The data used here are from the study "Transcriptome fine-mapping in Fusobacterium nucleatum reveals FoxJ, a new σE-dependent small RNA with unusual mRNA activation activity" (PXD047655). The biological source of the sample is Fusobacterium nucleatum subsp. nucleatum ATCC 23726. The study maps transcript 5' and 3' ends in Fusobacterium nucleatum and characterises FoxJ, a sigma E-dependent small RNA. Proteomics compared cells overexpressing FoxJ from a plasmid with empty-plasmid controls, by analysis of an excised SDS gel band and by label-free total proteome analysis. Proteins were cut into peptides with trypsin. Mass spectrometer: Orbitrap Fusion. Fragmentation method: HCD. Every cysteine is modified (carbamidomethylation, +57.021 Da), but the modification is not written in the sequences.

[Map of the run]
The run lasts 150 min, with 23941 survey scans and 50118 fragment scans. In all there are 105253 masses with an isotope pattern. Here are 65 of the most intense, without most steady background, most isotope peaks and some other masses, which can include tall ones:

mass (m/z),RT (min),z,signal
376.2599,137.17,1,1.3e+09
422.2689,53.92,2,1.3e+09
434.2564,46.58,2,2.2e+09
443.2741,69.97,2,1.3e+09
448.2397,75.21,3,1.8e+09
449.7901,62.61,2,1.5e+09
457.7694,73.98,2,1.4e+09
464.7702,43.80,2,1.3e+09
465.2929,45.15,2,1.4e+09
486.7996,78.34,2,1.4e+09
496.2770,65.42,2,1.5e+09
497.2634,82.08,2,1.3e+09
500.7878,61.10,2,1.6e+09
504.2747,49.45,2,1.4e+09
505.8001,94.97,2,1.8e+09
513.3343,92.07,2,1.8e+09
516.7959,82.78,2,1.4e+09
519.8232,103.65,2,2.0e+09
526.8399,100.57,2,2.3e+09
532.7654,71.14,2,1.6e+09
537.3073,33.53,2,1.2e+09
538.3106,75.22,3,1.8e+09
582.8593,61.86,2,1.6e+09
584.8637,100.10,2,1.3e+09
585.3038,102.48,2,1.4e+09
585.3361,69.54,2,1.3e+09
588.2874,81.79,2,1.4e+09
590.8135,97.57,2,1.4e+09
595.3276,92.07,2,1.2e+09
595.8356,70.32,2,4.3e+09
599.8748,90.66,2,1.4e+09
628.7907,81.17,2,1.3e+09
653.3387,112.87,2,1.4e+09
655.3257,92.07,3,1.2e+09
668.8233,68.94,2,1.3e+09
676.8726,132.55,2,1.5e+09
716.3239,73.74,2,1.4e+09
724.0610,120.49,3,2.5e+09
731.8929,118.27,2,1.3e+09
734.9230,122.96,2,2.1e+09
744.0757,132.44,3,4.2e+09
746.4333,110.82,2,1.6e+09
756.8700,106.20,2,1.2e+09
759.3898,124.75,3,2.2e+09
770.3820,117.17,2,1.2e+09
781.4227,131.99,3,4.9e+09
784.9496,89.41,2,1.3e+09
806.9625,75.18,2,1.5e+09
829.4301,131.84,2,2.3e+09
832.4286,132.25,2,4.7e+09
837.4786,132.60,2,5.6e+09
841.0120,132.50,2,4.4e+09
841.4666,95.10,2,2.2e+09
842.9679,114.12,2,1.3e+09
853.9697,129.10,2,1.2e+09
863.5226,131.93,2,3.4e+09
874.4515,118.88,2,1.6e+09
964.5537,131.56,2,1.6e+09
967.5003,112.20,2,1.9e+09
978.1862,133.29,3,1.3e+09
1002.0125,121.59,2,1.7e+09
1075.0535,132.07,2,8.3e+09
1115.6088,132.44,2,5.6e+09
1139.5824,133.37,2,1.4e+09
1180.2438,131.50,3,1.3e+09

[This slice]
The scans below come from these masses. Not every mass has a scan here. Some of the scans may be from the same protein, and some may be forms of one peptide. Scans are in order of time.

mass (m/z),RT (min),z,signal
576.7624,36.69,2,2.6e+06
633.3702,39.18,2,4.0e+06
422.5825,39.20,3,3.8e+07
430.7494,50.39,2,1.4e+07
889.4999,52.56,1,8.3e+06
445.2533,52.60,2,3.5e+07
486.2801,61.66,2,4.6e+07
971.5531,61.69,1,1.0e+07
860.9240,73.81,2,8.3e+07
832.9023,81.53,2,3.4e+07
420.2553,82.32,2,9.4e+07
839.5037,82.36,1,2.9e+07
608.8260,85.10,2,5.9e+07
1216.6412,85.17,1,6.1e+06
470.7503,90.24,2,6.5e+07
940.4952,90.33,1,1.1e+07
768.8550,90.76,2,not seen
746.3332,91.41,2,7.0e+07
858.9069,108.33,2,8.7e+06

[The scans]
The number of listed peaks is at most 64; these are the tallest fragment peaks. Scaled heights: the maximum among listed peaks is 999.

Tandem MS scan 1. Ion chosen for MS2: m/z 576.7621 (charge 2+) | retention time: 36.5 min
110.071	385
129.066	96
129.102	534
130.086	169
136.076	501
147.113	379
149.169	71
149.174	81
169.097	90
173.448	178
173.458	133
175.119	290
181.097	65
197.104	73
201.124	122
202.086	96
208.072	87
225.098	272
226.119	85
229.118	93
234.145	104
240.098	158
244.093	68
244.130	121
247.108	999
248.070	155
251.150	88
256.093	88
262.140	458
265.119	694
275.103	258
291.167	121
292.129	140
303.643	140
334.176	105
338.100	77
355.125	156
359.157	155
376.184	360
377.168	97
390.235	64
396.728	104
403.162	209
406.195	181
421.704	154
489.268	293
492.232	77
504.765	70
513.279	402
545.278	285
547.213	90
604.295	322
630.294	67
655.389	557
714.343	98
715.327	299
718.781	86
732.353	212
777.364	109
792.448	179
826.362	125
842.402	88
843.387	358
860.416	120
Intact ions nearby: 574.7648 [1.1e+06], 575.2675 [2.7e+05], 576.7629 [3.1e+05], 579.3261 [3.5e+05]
Peptide candidates:
  EYQQDLNDK (confidence 99%)
Fragment matches: 265.119 is a2 | 129.102 is y1-H2O | 136.076 is imm. Y | 262.140 is y2 | 147.113 is y1 | 376.184 is y3 | 843.387 is y7-NH3 | 604.295 is y5 | 715.327 is y6-NH3 | 489.268 is y4 | 275.103 is b2-H2O | 732.353 is y6 | 403.162 is b3-H2O | 130.086 is y1-NH3 | 359.157 is y3-NH3 | 421.704 is y7-H2O++ | 292.129 is YQ internal | 201.124 is DL-CO internal | 244.130 is y2-H2O | 860.416 is y7 | 714.343 is y6-H2O | 229.118 is DL internal | 842.402 is y7-H2O | 244.093 is QD internal

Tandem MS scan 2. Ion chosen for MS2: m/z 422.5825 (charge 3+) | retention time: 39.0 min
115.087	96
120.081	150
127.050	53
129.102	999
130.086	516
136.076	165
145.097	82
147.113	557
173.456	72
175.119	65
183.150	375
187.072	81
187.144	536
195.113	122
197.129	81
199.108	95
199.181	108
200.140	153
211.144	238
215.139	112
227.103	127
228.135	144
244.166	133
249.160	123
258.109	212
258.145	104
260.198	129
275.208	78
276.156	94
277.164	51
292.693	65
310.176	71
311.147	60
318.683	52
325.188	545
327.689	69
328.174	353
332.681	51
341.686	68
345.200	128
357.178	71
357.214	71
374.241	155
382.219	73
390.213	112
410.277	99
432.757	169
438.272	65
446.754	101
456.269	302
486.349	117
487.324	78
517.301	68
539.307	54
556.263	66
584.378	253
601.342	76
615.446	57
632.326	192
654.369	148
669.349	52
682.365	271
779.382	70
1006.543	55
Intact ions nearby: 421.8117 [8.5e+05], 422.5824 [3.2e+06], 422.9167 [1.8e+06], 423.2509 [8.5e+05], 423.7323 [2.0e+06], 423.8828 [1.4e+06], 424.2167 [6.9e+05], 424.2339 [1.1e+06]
Peptide candidates:
  GNRKPEPLNIK (confidence 99%)
Fragment matches: 129.102 is y1-H2O | 147.113 is y1 | 325.188 is PLN internal | 130.086 is y1-NH3 | 328.174 is b3 | 456.269 is b4 | 682.365 is b6 | 584.378 is y5 | 374.241 is y3 | 654.369 is a6 | 244.166 is y4++ | 260.198 is y2 | 390.213 is b7++ | 446.754 is b8++ | 487.324 is y4 | 357.214 is y6++ | 341.686 is b6++ | 438.272 is PLNI internal | 292.693 is y5++ | 311.147 is b3-NH3 | 1006.543 is b9 | 277.164 is b5++ | 332.681 is b6-H2O++

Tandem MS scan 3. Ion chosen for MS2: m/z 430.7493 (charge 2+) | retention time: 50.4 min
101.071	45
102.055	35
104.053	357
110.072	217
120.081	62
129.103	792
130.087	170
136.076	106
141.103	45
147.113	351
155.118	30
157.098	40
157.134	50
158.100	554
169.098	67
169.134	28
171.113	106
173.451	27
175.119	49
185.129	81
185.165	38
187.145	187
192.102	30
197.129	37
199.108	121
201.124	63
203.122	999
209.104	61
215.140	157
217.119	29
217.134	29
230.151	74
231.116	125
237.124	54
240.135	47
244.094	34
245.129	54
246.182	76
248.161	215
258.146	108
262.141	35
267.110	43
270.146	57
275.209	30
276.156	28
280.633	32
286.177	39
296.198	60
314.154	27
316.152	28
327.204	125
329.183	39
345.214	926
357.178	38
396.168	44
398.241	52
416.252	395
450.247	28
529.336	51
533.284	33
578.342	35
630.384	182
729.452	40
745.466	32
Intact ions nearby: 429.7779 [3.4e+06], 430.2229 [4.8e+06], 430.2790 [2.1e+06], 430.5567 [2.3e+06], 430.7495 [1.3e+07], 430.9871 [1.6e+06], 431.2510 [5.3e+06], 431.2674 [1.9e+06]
Peptide candidates:
  MVTIAPTK (confidence 99%)
Fragment matches: 203.122 is a2 | 345.214 is y3 | 129.103 is y1-H2O | 416.252 is y4 | 104.053 is imm. M | 147.113 is y1 | 248.161 is y2 | 187.145 is TI-CO internal | 630.384 is y6 | 130.087 is y1-NH3 | 215.140 is TI internal | 327.204 is y3-H2O | 231.116 is b2 | 199.108 is PT internal | 171.113 is PT-CO internal | 185.129 is IA internal | 230.151 is y2-H2O | 169.098 is AP internal | 201.124 is VT internal | 270.146 is APT internal | 398.241 is y4-H2O | 529.336 is y5 | 157.134 is IA-CO internal | 141.103 is AP-CO internal | 729.452 is y7 | 286.177 is TIA internal | 197.129 is TI-H2O internal | 314.154 is b3-H2O

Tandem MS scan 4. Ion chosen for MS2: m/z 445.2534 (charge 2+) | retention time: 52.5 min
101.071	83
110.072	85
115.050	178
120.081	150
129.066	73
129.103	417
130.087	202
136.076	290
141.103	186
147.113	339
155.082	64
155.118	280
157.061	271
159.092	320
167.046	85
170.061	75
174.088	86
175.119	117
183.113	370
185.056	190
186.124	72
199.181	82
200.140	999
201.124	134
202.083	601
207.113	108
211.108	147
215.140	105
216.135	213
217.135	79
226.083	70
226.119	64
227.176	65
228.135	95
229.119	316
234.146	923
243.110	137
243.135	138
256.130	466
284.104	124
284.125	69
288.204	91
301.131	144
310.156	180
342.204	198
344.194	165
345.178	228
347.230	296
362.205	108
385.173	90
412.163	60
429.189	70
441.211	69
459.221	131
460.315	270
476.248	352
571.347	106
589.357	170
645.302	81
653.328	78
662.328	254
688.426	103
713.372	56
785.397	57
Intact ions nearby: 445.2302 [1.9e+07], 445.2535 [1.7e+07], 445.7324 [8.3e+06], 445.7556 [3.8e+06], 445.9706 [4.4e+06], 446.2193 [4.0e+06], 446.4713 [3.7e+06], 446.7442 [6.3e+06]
Peptide candidates:
  SNVELLSK (confidence 99%)
Fragment matches: 234.146 is y2 | 202.083 is b2 | 129.103 is y1-H2O | 147.113 is y1 | 347.230 is y3 | 460.315 is y4 | 216.135 is y2-H2O | 130.087 is y1-NH3 | 342.204 is VEL internal | 185.056 is b2-NH3 | 589.357 is y5 | 571.347 is y5-H2O | 688.426 is y6 | 174.088 is a2 | 284.125 is b3-NH3

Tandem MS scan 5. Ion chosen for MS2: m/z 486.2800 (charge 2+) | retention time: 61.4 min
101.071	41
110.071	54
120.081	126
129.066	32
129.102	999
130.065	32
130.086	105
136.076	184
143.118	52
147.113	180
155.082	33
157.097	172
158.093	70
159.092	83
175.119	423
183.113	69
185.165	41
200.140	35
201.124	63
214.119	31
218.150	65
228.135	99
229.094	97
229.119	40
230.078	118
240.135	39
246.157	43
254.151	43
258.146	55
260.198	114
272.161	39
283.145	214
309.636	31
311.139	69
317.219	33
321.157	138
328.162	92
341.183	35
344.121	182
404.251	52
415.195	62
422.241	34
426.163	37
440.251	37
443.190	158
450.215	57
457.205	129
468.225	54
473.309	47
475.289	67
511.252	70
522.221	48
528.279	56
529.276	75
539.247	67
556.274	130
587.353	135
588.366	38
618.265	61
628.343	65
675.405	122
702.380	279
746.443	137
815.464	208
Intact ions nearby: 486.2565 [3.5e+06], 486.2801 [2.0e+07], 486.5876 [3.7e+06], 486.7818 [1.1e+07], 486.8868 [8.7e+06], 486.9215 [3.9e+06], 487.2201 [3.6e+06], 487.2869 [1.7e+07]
Peptide candidates:
  GVLDNNVIK (confidence 99%)
Fragment matches: 129.102 is a2 | 702.380 is y6 | 815.464 is y7 | 344.121 is DNN internal | 147.113 is y1 | 157.097 is b2 | 443.190 is DNNV internal | 587.353 is y5 | 457.205 is LDNN internal | 260.198 is y2 | 130.086 is y1-NH3 | 328.162 is NNV internal | 473.309 is y4

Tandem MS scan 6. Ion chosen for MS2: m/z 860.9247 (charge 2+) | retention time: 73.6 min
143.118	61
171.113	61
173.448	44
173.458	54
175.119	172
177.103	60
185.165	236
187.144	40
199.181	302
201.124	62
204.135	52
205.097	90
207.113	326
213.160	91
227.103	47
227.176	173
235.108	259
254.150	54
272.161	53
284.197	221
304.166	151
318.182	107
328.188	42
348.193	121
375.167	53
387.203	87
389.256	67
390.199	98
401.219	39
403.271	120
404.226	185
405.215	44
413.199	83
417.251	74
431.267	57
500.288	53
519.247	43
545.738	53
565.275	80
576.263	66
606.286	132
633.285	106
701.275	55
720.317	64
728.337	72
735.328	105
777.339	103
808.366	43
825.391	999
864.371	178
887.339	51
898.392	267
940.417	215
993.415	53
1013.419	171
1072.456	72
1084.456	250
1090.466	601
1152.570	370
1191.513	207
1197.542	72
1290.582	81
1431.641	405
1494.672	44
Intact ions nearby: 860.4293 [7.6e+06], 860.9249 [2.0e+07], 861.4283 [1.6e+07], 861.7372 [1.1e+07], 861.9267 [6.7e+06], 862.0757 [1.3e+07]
Peptide candidates:
  IIGFVTPESGSGGEGEGK (confidence 99%)
Fragment matches: 1090.466 is y12 | 199.181 is a2 | 284.197 is b3 | 1191.513 is y13 | 864.371 is y10 | 227.176 is b2 | 304.166 is GFV internal | 348.193 is FVT internal | 403.271 is a4 | 318.182 is IGF internal | 633.285 is y7 | 777.339 is y9 | 390.199 is y4 | 1290.582 is y14 | 417.251 is IGFV internal | 1072.456 is y12-H2O | 576.263 is y6 | 720.317 is y8 | 431.267 is b4 | 993.415 is y11 | 545.738 is y12++ | 204.135 is y2 | 405.215 is GFVT internal | 1494.672 is y16 | 519.247 is y5

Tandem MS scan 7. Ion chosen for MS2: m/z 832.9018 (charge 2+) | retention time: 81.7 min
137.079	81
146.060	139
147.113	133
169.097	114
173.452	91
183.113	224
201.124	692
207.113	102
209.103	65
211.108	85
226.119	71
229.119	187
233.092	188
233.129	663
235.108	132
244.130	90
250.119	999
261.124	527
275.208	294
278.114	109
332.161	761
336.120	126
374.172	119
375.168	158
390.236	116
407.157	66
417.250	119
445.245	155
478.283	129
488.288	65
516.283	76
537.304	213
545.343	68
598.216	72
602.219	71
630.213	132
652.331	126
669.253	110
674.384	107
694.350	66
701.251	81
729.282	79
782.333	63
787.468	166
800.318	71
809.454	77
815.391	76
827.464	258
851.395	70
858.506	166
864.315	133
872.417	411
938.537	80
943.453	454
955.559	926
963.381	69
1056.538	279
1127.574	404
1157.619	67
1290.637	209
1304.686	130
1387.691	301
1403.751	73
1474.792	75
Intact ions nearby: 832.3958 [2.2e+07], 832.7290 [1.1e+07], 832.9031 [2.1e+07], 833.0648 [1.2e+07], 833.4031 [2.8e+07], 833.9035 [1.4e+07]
Peptide candidates:
  NYPYALAGYDFDKK (confidence 99%)
Fragment matches: 250.119 is a2 | 332.161 is PYA internal | 943.453 is y8 | 872.417 is y7 | 1127.574 is y10 | 1387.691 is y12 | 275.208 is y2 | 1056.538 is y9 | 537.304 is y4 | 1290.637 is y11 | 375.168 is b3 | 445.245 is PYAL internal | 147.113 is y1 | 336.120 is GYD internal | 652.331 is y5 | 390.236 is y3 | 278.114 is b2 | 815.391 is y6 | 516.283 is PYALA internal | 694.350 is y12++ | 407.157 is AGYD internal
Likely interfering peptide: EVYACCTHAVFSDPAIERLEK [z=3] - 229.119 is b2 | 545.343 is y4 | 674.384 is y5 | 787.468 is y6 | 858.506 is y7 | 955.559 is y8 | 1157.619 is y10 | 1304.686 is y11 | 1403.751 is y12 | 1474.792 is y13

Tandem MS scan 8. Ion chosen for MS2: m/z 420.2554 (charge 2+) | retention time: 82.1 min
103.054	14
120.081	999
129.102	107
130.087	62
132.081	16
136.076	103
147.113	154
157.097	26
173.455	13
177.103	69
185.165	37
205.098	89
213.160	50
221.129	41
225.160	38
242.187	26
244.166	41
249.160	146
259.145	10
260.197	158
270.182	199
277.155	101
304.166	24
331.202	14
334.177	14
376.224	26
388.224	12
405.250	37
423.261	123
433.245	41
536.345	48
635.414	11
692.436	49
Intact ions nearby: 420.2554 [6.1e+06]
Peptide candidates:
  FGVIYLK (confidence 99%)
Fragment matches: 120.081 is imm. F | 270.182 is GVI internal | 260.197 is y2 | 147.113 is y1 | 249.160 is IY-CO internal | 423.261 is y3 | 129.102 is y1-H2O | 136.076 is imm. Y | 277.155 is IY internal | 205.098 is b2 | 177.103 is a2 | 130.087 is y1-NH3 | 213.160 is VI internal | 692.436 is y6 | 536.345 is y4 | 433.245 is GVIY internal | 405.250 is y3-H2O | 185.165 is VI-CO internal | 157.097 is GV internal | 376.224 is VIY internal | 242.187 is y2-H2O | 304.166 is b3 | 635.414 is y5

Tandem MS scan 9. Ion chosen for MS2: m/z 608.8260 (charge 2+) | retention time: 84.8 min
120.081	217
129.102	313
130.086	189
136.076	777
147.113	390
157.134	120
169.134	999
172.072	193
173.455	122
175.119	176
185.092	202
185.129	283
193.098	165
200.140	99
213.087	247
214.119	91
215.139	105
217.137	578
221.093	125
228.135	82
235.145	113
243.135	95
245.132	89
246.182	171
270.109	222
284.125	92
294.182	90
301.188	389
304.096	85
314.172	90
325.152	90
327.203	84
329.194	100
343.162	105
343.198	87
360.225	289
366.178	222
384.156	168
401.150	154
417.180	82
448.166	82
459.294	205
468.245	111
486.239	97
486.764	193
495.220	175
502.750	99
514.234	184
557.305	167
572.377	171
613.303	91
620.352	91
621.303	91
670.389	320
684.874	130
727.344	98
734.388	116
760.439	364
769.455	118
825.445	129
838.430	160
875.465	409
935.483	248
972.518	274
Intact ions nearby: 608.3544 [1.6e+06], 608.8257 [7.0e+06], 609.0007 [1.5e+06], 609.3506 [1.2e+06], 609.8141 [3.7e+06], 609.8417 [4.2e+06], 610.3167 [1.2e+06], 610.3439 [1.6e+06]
Peptide candidates:
  LMPDGMLVNVK (confidence 99%)
Fragment matches: 217.137 is a2 | 875.465 is y8 | 147.113 is y1 | 760.439 is y7 | 129.102 is y1-H2O | 360.225 is y3 | 972.518 is y9 | 270.109 is PDG internal | 459.294 is y4 | 486.764 is y9++ | 130.086 is y1-NH3 | 514.234 is b5 | 246.182 is y2 | 572.377 is y5 | 401.150 is MPDG internal | 486.239 is a5 | 613.303 is PDGMLV internal | 245.132 is b2 | 343.198 is y3-NH3 | 304.096 is DGM internal | 327.203 is LVN internal | 417.180 is DGML internal

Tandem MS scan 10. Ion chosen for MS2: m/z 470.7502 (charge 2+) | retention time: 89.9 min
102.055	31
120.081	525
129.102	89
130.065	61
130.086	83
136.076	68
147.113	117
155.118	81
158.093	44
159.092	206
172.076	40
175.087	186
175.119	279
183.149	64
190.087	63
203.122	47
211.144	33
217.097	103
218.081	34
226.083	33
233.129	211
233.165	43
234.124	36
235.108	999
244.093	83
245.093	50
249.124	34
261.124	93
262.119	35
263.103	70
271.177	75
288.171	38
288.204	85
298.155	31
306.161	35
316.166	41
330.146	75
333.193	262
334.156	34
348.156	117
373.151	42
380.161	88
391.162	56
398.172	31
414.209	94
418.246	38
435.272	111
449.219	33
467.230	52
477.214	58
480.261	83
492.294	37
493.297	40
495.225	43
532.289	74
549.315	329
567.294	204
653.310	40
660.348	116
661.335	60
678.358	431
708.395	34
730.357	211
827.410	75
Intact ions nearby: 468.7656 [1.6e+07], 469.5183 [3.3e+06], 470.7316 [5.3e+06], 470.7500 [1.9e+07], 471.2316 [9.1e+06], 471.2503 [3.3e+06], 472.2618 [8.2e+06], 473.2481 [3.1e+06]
Peptide candidates:
  LPYSFWK (confidence 99%)
Fragment matches: 120.081 is imm. F | 333.193 is y2 | 730.357 is y5 | 159.092 is imm. W | 567.294 is y4 | 147.113 is y1 | 348.156 is PYS internal | 414.209 is y6++ | 129.102 is y1-H2O | 380.161 is YSF-H2O internal | 130.086 is y1-NH3 | 480.261 is y3 | 827.410 is y6 | 330.146 is PYS-H2O internal | 136.076 is imm. Y | 183.149 is a2 | 495.225 is PYSF internal | 316.166 is y2-NH3 | 211.144 is b2 | 398.172 is YSF internal

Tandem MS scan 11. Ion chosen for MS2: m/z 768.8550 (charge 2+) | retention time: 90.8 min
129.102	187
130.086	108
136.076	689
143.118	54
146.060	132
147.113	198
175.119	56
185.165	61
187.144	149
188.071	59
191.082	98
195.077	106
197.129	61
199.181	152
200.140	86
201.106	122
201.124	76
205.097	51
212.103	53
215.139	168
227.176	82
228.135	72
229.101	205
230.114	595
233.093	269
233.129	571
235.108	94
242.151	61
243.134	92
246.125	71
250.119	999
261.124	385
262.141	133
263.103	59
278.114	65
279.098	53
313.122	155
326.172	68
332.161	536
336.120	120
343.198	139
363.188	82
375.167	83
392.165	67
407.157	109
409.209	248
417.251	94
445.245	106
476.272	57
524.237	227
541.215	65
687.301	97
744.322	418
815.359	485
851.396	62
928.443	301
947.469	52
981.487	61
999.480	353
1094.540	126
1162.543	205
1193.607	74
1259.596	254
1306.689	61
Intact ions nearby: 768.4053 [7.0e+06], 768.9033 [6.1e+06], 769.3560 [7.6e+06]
Against scan 7, the neutral mass is about 128.09 Da lighter. The peaks in common include that scan's b2, b3 and y1. Shifted by that mass: scan 7's y3 to 262.141 (y2 here), y4 to 409.209 (y3 here), y5 to 524.237 (y4 here), y6 to 687.301 (y5 here), y7 to 744.322 (y6 here).
Peptide candidates:
  NYPYALAGYDFDK (confidence 99%)
Fragment matches: 250.119 is a2 | 136.076 is imm. Y | 233.129 is YP-CO internal | 332.161 is PYA internal | 815.359 is y7 | 744.322 is y6 | 261.124 is YP internal | 999.480 is y9 | 928.443 is y8 | 1259.596 is y11 | 409.209 is y3 | 524.237 is y4 | 1162.543 is y10 | 147.113 is y1 | 129.102 is y1-H2O | 262.141 is y2 | 336.120 is GYD internal | 407.157 is AGYD internal | 130.086 is y1-NH3 | 445.245 is PYAL internal | 687.301 is y5 | 235.108 is YA internal | 375.167 is b3 | 278.114 is b2 | 242.151 is LAG internal | 263.103 is DF internal | 279.098 is YD internal

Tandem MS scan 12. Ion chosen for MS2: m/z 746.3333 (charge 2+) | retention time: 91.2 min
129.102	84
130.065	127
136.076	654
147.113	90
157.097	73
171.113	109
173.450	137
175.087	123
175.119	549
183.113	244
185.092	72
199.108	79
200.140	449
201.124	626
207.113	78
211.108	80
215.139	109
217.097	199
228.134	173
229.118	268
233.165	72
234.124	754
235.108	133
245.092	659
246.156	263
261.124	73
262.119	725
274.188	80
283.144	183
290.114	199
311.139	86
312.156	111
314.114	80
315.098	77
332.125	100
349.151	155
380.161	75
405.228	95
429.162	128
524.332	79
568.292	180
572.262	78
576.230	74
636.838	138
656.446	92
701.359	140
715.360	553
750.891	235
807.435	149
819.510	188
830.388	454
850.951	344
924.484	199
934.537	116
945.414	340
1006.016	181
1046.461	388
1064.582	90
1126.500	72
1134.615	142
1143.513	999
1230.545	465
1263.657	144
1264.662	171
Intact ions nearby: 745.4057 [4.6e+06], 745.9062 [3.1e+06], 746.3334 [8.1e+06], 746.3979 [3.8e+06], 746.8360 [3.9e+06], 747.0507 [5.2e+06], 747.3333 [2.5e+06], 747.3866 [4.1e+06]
Peptide candidates:
  NFSPTDDFYMVR (confidence 99%)
Fragment matches: 1143.513 is y9 | 234.124 is a2 | 262.119 is b2 | 245.092 is b2-NH3 | 136.076 is imm. Y | 715.360 is y5 | 175.119 is y1 | 1230.545 is y10 | 830.388 is y6 | 1046.461 is y8 | 945.414 is y7 | 217.097 is FS-H2O internal | 283.144 is FY-CO internal | 568.292 is y4 | 349.151 is b3 | 235.108 is FS internal | 429.162 is PTDD internal | 171.113 is PT-CO internal | 332.125 is b3-NH3 | 405.228 is y3 | 311.139 is FY internal | 274.188 is y2 | 199.108 is PT internal | 572.262 is y9++ | 207.113 is FS-CO internal | 576.230 is PTDDF internal | 157.097 is SP-CO internal | 185.092 is SP internal

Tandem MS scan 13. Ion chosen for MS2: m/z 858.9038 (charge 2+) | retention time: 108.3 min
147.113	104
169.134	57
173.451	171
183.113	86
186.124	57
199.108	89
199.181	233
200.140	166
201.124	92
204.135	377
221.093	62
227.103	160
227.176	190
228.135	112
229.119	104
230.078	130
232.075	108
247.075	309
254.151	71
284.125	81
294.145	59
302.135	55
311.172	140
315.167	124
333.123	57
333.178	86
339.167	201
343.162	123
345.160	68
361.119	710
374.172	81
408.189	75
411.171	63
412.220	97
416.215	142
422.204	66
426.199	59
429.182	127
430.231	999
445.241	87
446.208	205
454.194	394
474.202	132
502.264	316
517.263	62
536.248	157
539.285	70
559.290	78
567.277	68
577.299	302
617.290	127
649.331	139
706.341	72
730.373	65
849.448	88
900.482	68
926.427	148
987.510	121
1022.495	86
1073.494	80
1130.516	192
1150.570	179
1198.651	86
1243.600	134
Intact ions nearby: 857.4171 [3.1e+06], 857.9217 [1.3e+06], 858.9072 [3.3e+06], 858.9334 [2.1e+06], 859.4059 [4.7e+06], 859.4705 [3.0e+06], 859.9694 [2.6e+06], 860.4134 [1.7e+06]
Peptide candidates:
  MDNILGFGYEFPEGK (confidence 99%)
Fragment matches: 430.231 is y4 | 361.119 is b3 | 204.135 is y2 | 247.075 is b2 | 577.299 is y5 | 199.181 is IL-CO internal | 446.208 is a4 | 1130.516 is y10 | 227.176 is IL internal | 200.140 is NI-CO internal | 227.103 is PE internal | 926.427 is y8 | 1243.600 is y11 | 474.202 is b4 | 230.078 is DN internal | 315.167 is y3-H2O | 343.162 is DNI internal | 228.135 is NI internal | 147.113 is y1 | 412.220 is y4-H2O | 199.108 is PE-CO internal | 333.178 is y3 | 374.172 is EFP internal | 284.125 is PEG internal | 1073.494 is y9 | 559.290 is y5-H2O | 706.341 is y6 | 221.093 is GY internal | 426.199 is y7-H2O++ | 186.124 is y2-H2O | 333.123 is a3

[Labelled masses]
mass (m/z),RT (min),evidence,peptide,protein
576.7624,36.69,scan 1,EYQQDLNDK,YARHG domain-containing protein (D5RDF3)
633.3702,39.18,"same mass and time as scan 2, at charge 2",GNRKPEPLNIK,YARHG domain-containing protein (D5RDF3)
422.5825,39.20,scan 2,GNRKPEPLNIK,YARHG domain-containing protein (D5RDF3)
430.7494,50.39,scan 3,MVTIAPTK,YARHG domain-containing protein (D5RDF3)
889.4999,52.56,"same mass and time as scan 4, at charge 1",SNVELLSK,YARHG domain-containing protein (D5RDF3)
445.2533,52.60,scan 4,SNVELLSK,YARHG domain-containing protein (D5RDF3)
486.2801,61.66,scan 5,GVLDNNVIK,YARHG domain-containing protein (D5RDF3)
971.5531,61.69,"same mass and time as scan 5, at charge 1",GVLDNNVIK,YARHG domain-containing protein (D5RDF3)
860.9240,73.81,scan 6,IIGFVTPESGSGGEGEGK,YARHG domain-containing protein (D5RDF3)
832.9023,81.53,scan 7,NYPYALAGYDFDKK,YARHG domain-containing protein (D5RDF3)
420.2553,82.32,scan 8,FGVIYLK,YARHG domain-containing protein (D5RDF3)
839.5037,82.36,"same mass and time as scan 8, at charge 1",FGVIYLK,YARHG domain-containing protein (D5RDF3)
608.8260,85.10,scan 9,LMPDGMLVNVK,YARHG domain-containing protein (D5RDF3)
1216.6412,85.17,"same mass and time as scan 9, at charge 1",LMPDGMLVNVK,YARHG domain-containing protein (D5RDF3)
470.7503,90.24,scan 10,LPYSFWK,YARHG domain-containing protein (D5RDF3)
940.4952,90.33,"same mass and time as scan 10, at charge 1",LPYSFWK,YARHG domain-containing protein (D5RDF3)
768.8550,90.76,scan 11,NYPYALAGYDFDK,YARHG domain-containing protein (D5RDF3)
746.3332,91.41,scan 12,NFSPTDDFYMVR,YARHG domain-containing protein (D5RDF3)
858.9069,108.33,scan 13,MDNILGFGYEFPEGK,YARHG domain-containing protein (D5RDF3)

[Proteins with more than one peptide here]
- Scans 1, 2, 3, 4, 5, 6, 7, 8, 9, 10, 11, 12 and 13: 13 peptides of YARHG domain-containing protein (HMPREF0397_1238, D5RDF3). These scans cover residues 55-65, 77-105, 118-125, 130-138, 213-219, 234-241, 254-260, 272-298, 326-334 and 341-354 of its 395 residues.